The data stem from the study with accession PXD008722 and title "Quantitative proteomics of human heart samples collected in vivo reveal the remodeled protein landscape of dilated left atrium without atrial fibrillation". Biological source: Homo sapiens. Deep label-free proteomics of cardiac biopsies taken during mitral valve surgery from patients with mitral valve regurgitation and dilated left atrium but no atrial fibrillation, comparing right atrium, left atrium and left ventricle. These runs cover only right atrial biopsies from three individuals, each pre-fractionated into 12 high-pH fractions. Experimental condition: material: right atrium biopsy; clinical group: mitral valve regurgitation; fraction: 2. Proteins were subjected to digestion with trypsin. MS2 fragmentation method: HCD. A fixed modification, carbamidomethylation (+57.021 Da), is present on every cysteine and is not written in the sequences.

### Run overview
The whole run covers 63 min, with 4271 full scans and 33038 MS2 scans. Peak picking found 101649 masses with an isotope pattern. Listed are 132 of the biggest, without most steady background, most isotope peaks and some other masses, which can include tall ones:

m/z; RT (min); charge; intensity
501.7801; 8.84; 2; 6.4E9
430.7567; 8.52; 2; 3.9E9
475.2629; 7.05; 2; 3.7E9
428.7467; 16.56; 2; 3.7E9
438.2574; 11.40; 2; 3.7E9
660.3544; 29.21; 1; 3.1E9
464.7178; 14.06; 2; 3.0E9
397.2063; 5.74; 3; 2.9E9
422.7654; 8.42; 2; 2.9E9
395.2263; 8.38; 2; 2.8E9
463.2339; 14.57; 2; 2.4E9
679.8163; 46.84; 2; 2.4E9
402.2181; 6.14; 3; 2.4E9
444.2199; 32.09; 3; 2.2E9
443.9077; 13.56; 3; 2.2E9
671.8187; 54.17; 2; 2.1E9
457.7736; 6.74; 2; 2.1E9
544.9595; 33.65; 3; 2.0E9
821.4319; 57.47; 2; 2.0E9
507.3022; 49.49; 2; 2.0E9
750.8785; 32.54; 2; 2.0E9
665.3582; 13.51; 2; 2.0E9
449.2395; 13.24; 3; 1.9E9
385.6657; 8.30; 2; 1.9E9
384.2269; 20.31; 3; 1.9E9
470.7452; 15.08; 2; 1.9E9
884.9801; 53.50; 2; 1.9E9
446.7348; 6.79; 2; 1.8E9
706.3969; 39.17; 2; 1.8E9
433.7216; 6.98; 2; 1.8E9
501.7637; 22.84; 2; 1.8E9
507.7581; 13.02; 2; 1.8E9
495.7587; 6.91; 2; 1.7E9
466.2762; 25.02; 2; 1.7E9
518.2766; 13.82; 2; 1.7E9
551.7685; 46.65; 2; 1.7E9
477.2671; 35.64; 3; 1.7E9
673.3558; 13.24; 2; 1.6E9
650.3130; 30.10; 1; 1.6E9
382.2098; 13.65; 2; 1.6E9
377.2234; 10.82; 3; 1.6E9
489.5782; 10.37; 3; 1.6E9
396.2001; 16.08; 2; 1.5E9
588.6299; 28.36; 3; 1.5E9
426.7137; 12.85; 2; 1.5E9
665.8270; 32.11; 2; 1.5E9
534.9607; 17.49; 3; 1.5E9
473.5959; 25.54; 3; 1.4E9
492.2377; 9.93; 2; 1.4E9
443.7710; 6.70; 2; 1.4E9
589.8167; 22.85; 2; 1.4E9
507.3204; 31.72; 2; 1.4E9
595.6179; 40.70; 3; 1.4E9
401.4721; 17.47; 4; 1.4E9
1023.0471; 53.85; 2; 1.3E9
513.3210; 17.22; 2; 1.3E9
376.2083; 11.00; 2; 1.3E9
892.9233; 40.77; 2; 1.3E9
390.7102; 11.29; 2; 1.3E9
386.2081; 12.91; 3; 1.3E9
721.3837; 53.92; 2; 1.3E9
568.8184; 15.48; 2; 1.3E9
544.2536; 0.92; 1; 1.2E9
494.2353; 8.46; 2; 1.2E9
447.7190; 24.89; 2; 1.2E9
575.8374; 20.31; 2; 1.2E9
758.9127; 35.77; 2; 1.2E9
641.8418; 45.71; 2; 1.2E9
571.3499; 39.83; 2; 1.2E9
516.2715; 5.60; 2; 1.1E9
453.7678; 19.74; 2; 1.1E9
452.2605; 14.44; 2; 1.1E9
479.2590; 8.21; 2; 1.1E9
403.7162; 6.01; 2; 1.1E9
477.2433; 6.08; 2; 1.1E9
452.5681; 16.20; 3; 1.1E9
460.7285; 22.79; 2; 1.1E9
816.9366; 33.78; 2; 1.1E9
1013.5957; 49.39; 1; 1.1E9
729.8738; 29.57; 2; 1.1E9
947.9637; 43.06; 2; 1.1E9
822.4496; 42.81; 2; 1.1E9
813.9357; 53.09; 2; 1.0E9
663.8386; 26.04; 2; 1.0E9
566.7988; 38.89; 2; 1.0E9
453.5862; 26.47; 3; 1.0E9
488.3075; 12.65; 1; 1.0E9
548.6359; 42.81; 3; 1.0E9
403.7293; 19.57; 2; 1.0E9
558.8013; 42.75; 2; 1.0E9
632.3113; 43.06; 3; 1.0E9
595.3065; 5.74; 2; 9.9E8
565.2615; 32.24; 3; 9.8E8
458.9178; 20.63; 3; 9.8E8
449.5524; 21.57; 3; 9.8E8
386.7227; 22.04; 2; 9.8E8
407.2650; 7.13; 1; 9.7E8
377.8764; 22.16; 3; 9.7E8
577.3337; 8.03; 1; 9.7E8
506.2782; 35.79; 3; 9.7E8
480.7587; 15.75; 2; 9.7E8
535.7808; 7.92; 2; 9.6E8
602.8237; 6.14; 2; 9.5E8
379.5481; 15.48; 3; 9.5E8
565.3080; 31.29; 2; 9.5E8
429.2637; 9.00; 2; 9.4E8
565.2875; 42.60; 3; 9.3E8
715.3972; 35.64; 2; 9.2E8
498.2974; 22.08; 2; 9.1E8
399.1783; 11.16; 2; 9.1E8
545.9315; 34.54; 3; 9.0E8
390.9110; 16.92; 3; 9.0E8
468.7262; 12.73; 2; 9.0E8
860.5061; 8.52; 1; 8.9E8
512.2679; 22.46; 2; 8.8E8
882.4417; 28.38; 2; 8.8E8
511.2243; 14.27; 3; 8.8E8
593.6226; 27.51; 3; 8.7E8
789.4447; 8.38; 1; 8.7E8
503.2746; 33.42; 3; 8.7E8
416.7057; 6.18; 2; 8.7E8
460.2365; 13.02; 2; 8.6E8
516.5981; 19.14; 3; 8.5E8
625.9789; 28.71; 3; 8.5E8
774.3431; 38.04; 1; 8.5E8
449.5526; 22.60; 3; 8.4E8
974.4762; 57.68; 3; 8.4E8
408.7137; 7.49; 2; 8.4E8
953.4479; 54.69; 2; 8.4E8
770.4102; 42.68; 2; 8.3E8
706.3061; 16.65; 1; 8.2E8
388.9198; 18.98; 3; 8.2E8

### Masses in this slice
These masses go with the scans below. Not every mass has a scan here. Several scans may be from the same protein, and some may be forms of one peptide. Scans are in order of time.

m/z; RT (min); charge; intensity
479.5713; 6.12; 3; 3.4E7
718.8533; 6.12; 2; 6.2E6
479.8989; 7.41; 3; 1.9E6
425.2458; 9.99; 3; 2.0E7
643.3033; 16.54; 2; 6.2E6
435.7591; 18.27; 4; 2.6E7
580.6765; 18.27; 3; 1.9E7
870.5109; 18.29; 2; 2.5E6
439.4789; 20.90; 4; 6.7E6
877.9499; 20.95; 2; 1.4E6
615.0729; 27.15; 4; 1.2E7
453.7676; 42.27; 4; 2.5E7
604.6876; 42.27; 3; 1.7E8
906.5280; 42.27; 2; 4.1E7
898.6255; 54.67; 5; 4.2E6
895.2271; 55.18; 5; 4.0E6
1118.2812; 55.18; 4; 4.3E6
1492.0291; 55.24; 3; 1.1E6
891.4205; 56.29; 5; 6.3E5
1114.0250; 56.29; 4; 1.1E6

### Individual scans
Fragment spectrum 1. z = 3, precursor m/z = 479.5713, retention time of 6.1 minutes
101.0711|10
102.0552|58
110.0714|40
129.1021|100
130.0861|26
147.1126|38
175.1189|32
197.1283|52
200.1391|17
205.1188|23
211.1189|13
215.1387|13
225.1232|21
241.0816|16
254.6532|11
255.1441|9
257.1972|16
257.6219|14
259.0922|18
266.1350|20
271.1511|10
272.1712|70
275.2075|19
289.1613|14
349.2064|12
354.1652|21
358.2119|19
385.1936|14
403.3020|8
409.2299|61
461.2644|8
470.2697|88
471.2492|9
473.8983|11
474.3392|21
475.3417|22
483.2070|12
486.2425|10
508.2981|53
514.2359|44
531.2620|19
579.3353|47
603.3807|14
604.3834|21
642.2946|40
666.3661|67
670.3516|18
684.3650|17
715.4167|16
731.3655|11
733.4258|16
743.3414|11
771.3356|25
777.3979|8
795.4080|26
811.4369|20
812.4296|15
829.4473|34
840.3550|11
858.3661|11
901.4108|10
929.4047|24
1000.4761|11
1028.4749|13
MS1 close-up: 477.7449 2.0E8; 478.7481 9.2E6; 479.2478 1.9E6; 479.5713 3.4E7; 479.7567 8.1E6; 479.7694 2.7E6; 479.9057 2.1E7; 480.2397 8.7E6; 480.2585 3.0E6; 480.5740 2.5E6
Peptide call: NRNEQESAVHPR 99%
Interpreted peaks:
101.0711 → Q immonium
102.0552 → E immonium
110.0714 → H immonium
175.1189 → y1+
205.1188 → y3++
254.6532 → y4++
255.1441 → y2-NH3+
257.6219 → b4++
271.1511 → b2+
272.1712 → y2+
385.1936 → b3+
409.2299 → y3+
473.8983 → precursor-NH3+++
486.2425 → a4+
508.2981 → y4+
514.2359 → b4+
579.3353 → y5+
642.2946 → b5+
666.3661 → y6+
743.3414 → a6+
771.3356 → b6+
777.3979 → y7-H2O+
795.4080 → y7+
840.3550 → b7-H2O+
858.3661 → b7+
901.4108 → a8+
929.4047 → b8+
1000.4761 → a9+
1028.4749 → b9+

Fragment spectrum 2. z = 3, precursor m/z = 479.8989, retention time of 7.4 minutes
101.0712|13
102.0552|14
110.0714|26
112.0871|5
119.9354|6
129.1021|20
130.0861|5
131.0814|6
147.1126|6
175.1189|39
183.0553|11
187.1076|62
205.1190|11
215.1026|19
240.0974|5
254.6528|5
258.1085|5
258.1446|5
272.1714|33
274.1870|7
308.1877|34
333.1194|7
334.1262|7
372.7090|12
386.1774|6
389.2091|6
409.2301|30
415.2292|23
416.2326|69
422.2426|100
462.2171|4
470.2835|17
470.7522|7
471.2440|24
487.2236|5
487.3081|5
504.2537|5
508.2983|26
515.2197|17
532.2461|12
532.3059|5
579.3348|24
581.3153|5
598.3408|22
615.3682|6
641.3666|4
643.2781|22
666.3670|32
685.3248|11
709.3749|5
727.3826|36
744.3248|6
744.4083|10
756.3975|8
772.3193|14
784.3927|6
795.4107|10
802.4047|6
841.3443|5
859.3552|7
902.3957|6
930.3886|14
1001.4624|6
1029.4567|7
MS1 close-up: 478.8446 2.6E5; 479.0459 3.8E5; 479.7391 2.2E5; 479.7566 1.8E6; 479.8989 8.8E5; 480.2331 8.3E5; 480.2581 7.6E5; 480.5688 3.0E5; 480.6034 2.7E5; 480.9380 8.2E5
Against scan 1, this peptide measures about 0.98 Da heavier. Shared peaks include that scan's y2+, y3+, y3++, y4+, y4++, y5+, y6+ and y7+. Shifted by that mass: scan 1's b3+ to 386.1774, b4+ to 515.2197, b5+ to 643.2781, b6+ to 772.3193, b7+ to 859.3552.
Peptide call: N[Deamidated]RNEQESAVHPR 75%; alternatively NRN[Deamidated]EQESAVHPR 25%
The doubt is over which residue is modified.
Interpreted peaks, taking the likeliest candidate:
101.0712 → Q immonium
102.0552 → E immonium
110.0714 → H immonium
112.0871 → R-NH3 immonium
175.1189 → y1+
205.1190 → y3++
254.6528 → y4++
258.1446 → SAV internal
272.1714 → y2+
386.1774 → b3+
409.2301 → y3+
487.2236 → a4+
508.2983 → y4+
515.2197 → b4+
579.3348 → y5+
643.2781 → b5+
666.3670 → y6+
744.3248 → a6+
772.3193 → b6+
795.4107 → y7+
841.3443 → b7-H2O+
859.3552 → b7+
902.3957 → a8+
930.3886 → b8+
1001.4624 → a9+
1029.4567 → b9+

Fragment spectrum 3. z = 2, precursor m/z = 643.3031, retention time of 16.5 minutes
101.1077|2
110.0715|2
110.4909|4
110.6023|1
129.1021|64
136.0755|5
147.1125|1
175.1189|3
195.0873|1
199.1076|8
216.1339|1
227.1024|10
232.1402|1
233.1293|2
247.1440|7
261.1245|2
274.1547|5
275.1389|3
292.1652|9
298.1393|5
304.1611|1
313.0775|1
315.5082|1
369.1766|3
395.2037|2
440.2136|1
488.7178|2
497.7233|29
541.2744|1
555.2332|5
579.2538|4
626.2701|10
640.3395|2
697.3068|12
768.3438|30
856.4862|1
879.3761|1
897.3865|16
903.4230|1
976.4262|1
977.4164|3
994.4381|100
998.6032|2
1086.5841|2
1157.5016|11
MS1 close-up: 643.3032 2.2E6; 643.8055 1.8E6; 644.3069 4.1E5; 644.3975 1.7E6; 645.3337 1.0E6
Peptide call: KYPEAAACYGR 99%
Interpreted peaks:
101.1077 → a1+
136.0755 → Y immonium
175.1189 → y1+
199.1076 → PE-CO internal
227.1024 → PE internal
232.1402 → y2+
233.1293 → YP-CO internal
261.1245 → YP internal
274.1547 → b2-H2O+
275.1389 → b2-NH3+
292.1652 → b2+
298.1393 → PEA internal
369.1766 → PEAA internal
395.2037 → y3+
440.2136 → PEAAA internal
488.7178 → y9-H2O++
497.7233 → y9++
555.2332 → y4+
579.2538 → y10++
626.2701 → y5+
697.3068 → y6+
768.3438 → y7+
879.3761 → y8-H2O+
897.3865 → y8+
976.4262 → y9-H2O+
977.4164 → y9-NH3+
994.4381 → y9+
1157.5016 → y10+

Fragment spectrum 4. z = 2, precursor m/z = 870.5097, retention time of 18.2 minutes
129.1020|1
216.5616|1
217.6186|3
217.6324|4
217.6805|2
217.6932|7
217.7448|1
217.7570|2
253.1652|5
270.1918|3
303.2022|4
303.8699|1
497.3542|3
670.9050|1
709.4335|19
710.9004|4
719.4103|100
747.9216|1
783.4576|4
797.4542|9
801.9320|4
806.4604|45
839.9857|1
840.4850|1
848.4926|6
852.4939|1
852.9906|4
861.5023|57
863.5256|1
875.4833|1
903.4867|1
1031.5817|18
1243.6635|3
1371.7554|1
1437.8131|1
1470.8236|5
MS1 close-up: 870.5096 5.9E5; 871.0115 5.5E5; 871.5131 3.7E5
Peptide call: IRVKPDRTGVVTDGVK 99%
Interpreted peaks:
129.1020 → y1-H2O+
253.1652 → b2-NH3+
270.1918 → b2+
303.2022 → y3+
497.3542 → b4+
709.4335 → b6+
710.9004 → b13-NH3++
719.4103 → b13++
747.9216 → b14++
797.4542 → b15++
861.5023 → precursor-H2O++
875.4833 → y9+
1031.5817 → y10+
1243.6635 → y12+
1371.7554 → y13+
1437.8131 → b13+
1470.8236 → y14+

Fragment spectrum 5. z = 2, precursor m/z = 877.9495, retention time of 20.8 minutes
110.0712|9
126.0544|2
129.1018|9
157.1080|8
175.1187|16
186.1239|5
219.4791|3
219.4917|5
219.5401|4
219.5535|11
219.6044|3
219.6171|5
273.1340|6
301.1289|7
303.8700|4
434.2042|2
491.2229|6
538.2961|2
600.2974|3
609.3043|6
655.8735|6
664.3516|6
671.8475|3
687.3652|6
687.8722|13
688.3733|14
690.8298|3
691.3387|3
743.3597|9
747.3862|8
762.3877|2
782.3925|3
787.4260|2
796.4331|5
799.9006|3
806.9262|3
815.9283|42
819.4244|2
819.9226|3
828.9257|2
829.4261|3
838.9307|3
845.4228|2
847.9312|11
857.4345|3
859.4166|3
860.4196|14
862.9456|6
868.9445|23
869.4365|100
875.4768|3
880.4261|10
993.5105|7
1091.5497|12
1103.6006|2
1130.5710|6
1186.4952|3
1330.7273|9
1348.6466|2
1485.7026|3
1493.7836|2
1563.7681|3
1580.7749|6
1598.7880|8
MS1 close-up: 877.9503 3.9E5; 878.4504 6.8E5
Peptide call: RIHQESELHSYLSR 99%
Interpreted peaks:
110.0712 → H immonium
157.1080 → y1-H2O+
175.1187 → y1+
538.2961 → y4+
600.2974 → b10-H2O++
609.3043 → b10++
664.3516 → b5+
690.8298 → b11++
743.3597 → y12++
747.3862 → b12++
762.3877 → y6+
799.9006 → y13++
868.9445 → precursor-H2O++
869.4365 → precursor-NH3++
875.4768 → y7+
880.4261 → b7+
993.5105 → b8+
1091.5497 → y9+
1130.5710 → b9+
1348.6466 → y11+
1485.7026 → y12+
1563.7681 → b13-NH3+
1580.7749 → b13+
1598.7880 → y13+

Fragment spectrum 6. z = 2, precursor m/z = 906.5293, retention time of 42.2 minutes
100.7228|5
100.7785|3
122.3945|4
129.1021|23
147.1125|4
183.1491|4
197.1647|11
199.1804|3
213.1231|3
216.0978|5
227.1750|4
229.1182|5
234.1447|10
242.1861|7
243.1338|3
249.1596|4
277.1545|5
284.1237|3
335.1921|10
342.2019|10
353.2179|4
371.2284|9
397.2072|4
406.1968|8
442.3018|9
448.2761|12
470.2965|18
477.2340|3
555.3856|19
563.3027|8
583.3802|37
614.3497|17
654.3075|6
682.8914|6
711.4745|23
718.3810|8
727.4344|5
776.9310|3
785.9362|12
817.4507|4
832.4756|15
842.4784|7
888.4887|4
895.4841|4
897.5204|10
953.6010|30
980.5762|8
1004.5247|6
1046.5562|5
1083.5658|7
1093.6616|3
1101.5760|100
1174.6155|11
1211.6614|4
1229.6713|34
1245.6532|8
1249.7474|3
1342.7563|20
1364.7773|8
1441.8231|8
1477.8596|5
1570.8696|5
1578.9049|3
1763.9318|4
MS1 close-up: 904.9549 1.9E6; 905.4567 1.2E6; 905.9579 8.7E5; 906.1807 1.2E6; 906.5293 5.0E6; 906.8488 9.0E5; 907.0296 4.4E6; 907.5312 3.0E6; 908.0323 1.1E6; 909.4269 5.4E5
Peptide call: KIEVIKPGDLGVDLTSK 99%
Interpreted peaks:
129.1021 → y1-H2O+
147.1125 → y1+
229.1182 → EV internal
234.1447 → y2+
242.1861 → b2+
243.1338 → IE internal
335.1921 → y3+
342.2019 → IEV internal
353.2179 → b3-H2O+
371.2284 → b3+
442.3018 → a4+
448.2761 → y4+
470.2965 → b4+
555.3856 → a5+
563.3027 → y5+
583.3802 → b5+
682.8914 → b13++
711.4745 → b6+
776.9310 → y15-H2O++
785.9362 → y15++
832.4756 → y8+
842.4784 → y16++
897.5204 → precursor-H2O++
980.5762 → b9+
1004.5247 → y10+
1083.5658 → y11-H2O+
1093.6616 → b10+
1101.5760 → y11+
1211.6614 → y12-H2O+
1229.6713 → y12+
1249.7474 → b12+
1342.7563 → y13+
1364.7773 → b13+
1441.8231 → y14+
1477.8596 → b14+
1570.8696 → y15+
1578.9049 → b15+

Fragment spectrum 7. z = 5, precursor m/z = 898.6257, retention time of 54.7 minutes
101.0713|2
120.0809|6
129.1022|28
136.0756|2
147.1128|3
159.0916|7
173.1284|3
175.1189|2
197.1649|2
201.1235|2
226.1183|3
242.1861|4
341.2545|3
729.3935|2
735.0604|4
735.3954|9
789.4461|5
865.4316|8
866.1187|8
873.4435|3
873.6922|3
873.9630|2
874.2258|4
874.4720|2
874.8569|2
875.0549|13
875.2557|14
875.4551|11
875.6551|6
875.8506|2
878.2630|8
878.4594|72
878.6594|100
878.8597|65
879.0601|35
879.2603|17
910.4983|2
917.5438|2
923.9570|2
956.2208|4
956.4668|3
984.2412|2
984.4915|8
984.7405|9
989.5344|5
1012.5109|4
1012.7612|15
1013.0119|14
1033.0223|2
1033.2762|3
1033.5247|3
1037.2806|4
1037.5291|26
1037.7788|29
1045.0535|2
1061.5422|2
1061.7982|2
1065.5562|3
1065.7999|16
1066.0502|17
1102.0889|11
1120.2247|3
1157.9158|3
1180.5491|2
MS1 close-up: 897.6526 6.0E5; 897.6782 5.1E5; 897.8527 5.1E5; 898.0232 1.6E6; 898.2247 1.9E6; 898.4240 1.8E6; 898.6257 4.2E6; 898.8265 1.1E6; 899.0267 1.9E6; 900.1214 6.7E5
Peptide call: QAIDDDCNQTGQM[Oxidation]TAGFLDWPQGTFASQVTLEGDKLKVER isolated at M+3 40%; alternatively QAIDDDCNQTGQMTAGFLDW[Oxidation]PQGTFASQVTLEGDKLKVER isolated at M+3 20%
The doubt is over which residue is modified.
Interpreted peaks, taking the likeliest candidate:
101.0713 → a1+
120.0809 → F immonium
159.0916 → W immonium
175.1189 → y1+
735.0604 → y20+++
735.3954 → y20+++ 13C
910.4983 → y16++
989.5344 → y18++
1045.0535 → y19-NH3++
1102.0889 → y20++

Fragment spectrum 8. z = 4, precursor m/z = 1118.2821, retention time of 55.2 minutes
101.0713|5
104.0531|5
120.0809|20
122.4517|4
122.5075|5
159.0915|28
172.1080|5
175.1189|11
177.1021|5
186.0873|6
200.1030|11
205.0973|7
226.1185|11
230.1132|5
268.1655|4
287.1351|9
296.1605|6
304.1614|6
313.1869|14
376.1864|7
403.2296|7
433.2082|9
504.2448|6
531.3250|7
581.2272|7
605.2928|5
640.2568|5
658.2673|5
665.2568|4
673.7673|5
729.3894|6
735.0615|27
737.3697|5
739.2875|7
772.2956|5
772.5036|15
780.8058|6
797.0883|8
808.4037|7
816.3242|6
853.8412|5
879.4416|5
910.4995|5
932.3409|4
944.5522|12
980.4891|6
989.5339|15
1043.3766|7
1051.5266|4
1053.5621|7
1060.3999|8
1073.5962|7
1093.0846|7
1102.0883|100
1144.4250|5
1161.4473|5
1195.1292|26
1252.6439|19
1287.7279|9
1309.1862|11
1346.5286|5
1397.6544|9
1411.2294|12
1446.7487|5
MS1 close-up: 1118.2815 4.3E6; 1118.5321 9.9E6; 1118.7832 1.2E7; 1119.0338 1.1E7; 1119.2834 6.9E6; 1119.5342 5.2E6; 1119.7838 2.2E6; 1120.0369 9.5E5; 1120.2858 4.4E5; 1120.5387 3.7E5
Peptide call: QAIDDDCNQTGQMTAGFLDWPQGTFASQVTLEGDKLKVER 99%
Interpreted peaks:
101.0713 → a1+
104.0531 → M immonium
120.0809 → F immonium
159.0915 → W immonium
172.1080 → a2+
175.1189 → y1+
177.1021 → GF-CO internal
186.0873 → GQ internal
200.1030 → b2+
205.0973 → GF internal
226.1185 → PQ internal
230.1132 → QT internal
287.1351 → y2-NH3+
296.1605 → b3-NH3+
304.1614 → y2+
313.1869 → b3+
376.1864 → FLD internal
403.2296 → y3+
433.2082 → GFLD internal
531.3250 → y4+
640.2568 → b6-H2O+
658.2673 → b6+
735.0615 → y20+++
772.5036 → y6+
797.0883 → y21+++
910.4995 → y16++
932.3409 → b8+
944.5522 → y8+
989.5339 → y18++
1043.3766 → b9-NH3+
1053.5621 → y19++
1060.3999 → b9+
1073.5962 → y9+
1093.0846 → y20-H2O++
1102.0883 → y20++
1144.4250 → b10-NH3+
1161.4473 → b10+
1195.1292 → y21++
1252.6439 → y22++
1287.7279 → y11+
1309.1862 → y23++
1346.5286 → b12+
1411.2294 → y25++
1446.7487 → y26++

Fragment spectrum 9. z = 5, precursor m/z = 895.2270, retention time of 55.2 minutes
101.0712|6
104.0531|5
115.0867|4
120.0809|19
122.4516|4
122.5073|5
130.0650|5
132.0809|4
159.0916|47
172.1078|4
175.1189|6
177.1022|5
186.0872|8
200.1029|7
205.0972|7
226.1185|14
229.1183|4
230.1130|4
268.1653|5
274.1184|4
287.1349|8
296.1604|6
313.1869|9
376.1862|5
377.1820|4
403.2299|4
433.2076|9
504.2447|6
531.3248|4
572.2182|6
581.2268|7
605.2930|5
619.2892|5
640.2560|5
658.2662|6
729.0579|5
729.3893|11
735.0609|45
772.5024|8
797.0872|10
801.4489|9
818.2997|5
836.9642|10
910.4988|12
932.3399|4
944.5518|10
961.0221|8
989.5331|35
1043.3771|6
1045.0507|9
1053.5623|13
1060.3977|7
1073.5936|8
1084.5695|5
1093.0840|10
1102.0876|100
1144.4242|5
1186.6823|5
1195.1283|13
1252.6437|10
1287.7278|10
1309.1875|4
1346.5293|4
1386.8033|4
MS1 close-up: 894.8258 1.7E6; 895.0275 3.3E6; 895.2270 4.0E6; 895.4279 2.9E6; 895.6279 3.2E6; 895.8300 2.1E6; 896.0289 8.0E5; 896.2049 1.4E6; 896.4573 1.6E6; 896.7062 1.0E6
Peptide call: QAIDDDCNQTGQMTAGFLDWPQGTFASQVTLEGDKLKVER isolated at M+2 99%
Interpreted peaks:
101.0712 → a1+
104.0531 → M immonium
120.0809 → F immonium
159.0916 → W immonium
172.1078 → a2+
175.1189 → y1+
177.1022 → GF-CO internal
186.0872 → GQ internal
200.1029 → b2+
205.0972 → GF internal
226.1185 → PQ internal
229.1183 → ID internal
230.1130 → QT internal
287.1349 → y2-NH3+
296.1604 → b3-NH3+
313.1869 → b3+
376.1862 → FLD internal
377.1820 → TAGF internal
403.2299 → y3+
433.2076 → GFLD internal
531.3248 → y4+
640.2560 → b6-H2O+
658.2662 → b6+
735.0609 → y20+++
772.5024 → y6+
797.0872 → y21+++
801.4489 → y14++
818.2997 → b7+
836.9642 → y15++
910.4988 → y16++
932.3399 → b8+
944.5518 → y8+
961.0221 → y17++
989.5331 → y18++
1043.3771 → b9-NH3+
1045.0507 → y19-NH3++
1053.5623 → y19++
1060.3977 → b9+
1073.5936 → y9+
1093.0840 → y20-H2O++
1102.0876 → y20++
1144.4242 → b10-NH3+
1186.6823 → y10+
1195.1283 → y21++
1252.6437 → y22++
1287.7278 → y11+
1309.1875 → y23++
1346.5293 → b12+
1386.8033 → y12+

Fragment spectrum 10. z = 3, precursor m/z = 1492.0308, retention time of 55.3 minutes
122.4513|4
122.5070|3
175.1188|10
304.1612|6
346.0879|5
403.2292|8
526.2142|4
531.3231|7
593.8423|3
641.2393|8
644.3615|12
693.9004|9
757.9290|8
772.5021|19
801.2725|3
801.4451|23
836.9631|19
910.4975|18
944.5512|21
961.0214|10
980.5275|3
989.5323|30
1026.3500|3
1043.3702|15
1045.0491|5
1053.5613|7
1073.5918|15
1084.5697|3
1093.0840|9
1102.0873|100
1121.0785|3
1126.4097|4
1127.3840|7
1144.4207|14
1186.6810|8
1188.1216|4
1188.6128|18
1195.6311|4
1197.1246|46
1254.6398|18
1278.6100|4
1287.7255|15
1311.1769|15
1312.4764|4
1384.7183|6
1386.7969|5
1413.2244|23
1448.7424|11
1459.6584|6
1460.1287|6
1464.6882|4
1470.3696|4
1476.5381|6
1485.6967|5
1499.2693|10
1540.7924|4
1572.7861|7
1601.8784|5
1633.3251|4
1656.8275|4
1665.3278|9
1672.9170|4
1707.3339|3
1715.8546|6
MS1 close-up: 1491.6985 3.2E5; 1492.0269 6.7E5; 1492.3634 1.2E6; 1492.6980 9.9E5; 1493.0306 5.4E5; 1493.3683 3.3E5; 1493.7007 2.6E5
Relative to scan 8, this peptide measures about 3.97 Da heavier. Recurring here: scan 8's y6+, y8+, y9+, y11+, y16++, y18++, y19++ and y20++. Shifted by that mass, divided by the ion's charge: that scan's y21++ to 1197.1246, y22++ to 1254.6398, y23++ to 1311.1769, y25++ to 1413.2244, y26++ to 1448.7424.
Peptide call: QAIDDDCNQTGQMTAGFLDW[Trp->Kynurenin]PQGTFASQVTLEGDKLKVER 90%
Interpreted peaks:
175.1188 → y1+
304.1612 → y2+
346.0879 → DDD internal
403.2292 → y3+
526.2142 → b5-NH3+
531.3231 → y4+
593.8423 → y10++
641.2393 → b6-NH3+
644.3615 → y11++
693.9004 → y12++
757.9290 → y13++
772.5021 → y6+
801.2725 → b7-NH3+
801.4451 → y14++
836.9631 → y15++
910.4975 → y16++
944.5512 → y8+
961.0214 → y17++
980.5275 → y18-H2O++
989.5323 → y18++
1043.3702 → b9-NH3+
1045.0491 → y19-NH3++
1053.5613 → y19++
1073.5918 → y9+
1093.0840 → y20-H2O++
1102.0873 → y20++
1144.4207 → b10-NH3+
1186.6810 → y10+
1188.1216 → y21-H2O++
1188.6128 → y21-NH3++
1197.1246 → y21++
1254.6398 → y22++
1287.7255 → y11+
1311.1769 → y23++
1384.7183 → y24++
1386.7969 → y12+
1413.2244 → y25++
1448.7424 → y26++
1499.2693 → y27++
1601.8784 → y14+
1672.9170 → y15+

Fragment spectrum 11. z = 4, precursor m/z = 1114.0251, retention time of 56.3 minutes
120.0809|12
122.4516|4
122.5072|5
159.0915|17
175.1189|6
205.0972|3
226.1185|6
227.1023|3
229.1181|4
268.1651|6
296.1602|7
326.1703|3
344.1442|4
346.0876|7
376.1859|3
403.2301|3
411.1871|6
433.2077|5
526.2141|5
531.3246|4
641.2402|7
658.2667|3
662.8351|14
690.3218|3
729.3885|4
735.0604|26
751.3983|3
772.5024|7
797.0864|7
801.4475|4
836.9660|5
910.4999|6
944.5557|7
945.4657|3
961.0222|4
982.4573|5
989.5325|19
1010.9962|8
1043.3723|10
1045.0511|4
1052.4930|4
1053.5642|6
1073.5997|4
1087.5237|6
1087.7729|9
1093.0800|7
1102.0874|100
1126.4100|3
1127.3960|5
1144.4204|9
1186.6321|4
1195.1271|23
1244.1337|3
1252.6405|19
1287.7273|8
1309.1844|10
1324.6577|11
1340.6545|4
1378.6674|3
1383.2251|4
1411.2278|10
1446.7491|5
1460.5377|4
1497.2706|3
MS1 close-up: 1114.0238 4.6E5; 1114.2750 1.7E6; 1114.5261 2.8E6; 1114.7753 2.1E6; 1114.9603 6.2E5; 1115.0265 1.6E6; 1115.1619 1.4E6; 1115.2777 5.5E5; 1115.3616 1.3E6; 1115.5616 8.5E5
Relative to scan 8, this peptide measures about 17.03 Da lighter. Shared peaks include scan 8's y20++, y20+++, y21++, y21+++, y22++, y23++, y25++ and y26++. Shifted by that mass: scan 8's b3+ to 296.1602, b6+ to 641.2402, b9+ to 1043.3723, b10+ to 1144.4204.
Peptide call: [Gln->pyro-Glu]-QAIDDDCNQTGQMTAGFLDWPQGTFASQVTLEGDKLKVER 99%
Interpreted peaks:
120.0809 → F immonium
159.0915 → W immonium
175.1189 → y1+
205.0972 → GF internal
226.1185 → PQ internal
229.1181 → ID internal
268.1651 → a3+
296.1602 → b3+
344.1442 → IDD internal
346.0876 → DDD internal
376.1859 → FLD internal
403.2301 → y3+
411.1871 → b4+
433.2077 → GFLD internal
526.2141 → b5+
531.3246 → y4+
641.2402 → b6+
735.0604 → y20+++
772.5024 → y6+
797.0864 → y21+++
801.4475 → y14++
836.9660 → y15++
910.4999 → y16++
944.5557 → y8+
961.0222 → y17++
989.5325 → y18++
1043.3723 → b9+
1045.0511 → y19-NH3++
1053.5642 → y19++
1073.5997 → y9+
1093.0800 → y20-H2O++
1102.0874 → y20++
1126.4100 → b10-H2O+
1127.3960 → b10-NH3+
1144.4204 → b10+
1195.1271 → y21++
1244.1337 → y22-NH3++
1252.6405 → y22++
1287.7273 → y11+
1309.1844 → y23++
1411.2278 → y25++
1446.7491 → y26++
1460.5377 → b13+
1497.2706 → y27++

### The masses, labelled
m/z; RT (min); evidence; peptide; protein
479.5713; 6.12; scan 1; NRNEQESAVHPR; DBNL (or a close relative)
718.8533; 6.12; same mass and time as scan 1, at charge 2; NRNEQESAVHPR; DBNL (or a close relative)
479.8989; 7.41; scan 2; N[Deamidated]RNEQESAVHPR (site uncertain); DBNL (or a close relative)
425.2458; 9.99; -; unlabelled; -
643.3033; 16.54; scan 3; KYPEAAACYGR; STUB1
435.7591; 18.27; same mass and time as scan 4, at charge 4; IRVKPDRTGVVTDGVK; ETFB
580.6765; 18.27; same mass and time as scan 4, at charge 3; IRVKPDRTGVVTDGVK; ETFB
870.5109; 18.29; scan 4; IRVKPDRTGVVTDGVK; ETFB
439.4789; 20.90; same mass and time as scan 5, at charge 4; RIHQESELHSYLSR; STUB1
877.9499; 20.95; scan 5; RIHQESELHSYLSR; STUB1
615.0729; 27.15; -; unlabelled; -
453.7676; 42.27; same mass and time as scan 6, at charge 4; KIEVIKPGDLGVDLTSK; ETFB
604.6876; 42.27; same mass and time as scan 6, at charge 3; KIEVIKPGDLGVDLTSK; ETFB
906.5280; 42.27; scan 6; KIEVIKPGDLGVDLTSK; ETFB
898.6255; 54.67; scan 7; QAIDDDCNQTGQM[Oxidation]TAGFLDWPQGTFASQVTLEGDKLKVER isolated at M+3 (only a guess); ETFB, if the peptide is right
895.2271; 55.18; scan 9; QAIDDDCNQTGQMTAGFLDWPQGTFASQVTLEGDKLKVER isolated at M+2; ETFB
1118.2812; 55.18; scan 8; QAIDDDCNQTGQMTAGFLDWPQGTFASQVTLEGDKLKVER; ETFB
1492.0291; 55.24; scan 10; QAIDDDCNQTGQMTAGFLDW[Trp->Kynurenin]PQGTFASQVTLEGDKLKVER; ETFB
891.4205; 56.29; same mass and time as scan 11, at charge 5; [Gln->pyro-Glu]-QAIDDDCNQTGQMTAGFLDWPQGTFASQVTLEGDKLKVER; ETFB
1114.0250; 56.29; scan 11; [Gln->pyro-Glu]-QAIDDDCNQTGQMTAGFLDWPQGTFASQVTLEGDKLKVER; ETFB

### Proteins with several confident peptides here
- Scans 3 and 5: 2 peptides of E3 ubiquitin-protein ligase CHIP (STUB1, Q9UNE7). These scans cover residues 41-51 and 154-167 of its 303 residues.
- Scans 4, 6, 8, 9, 10 and 11: 3 peptides of Electron transfer flavoprotein subunit beta (ETFB, P38117). These scans cover residues 20-35, 125-164 and 205-221 of its 255 residues. Scan 7 may belong here too.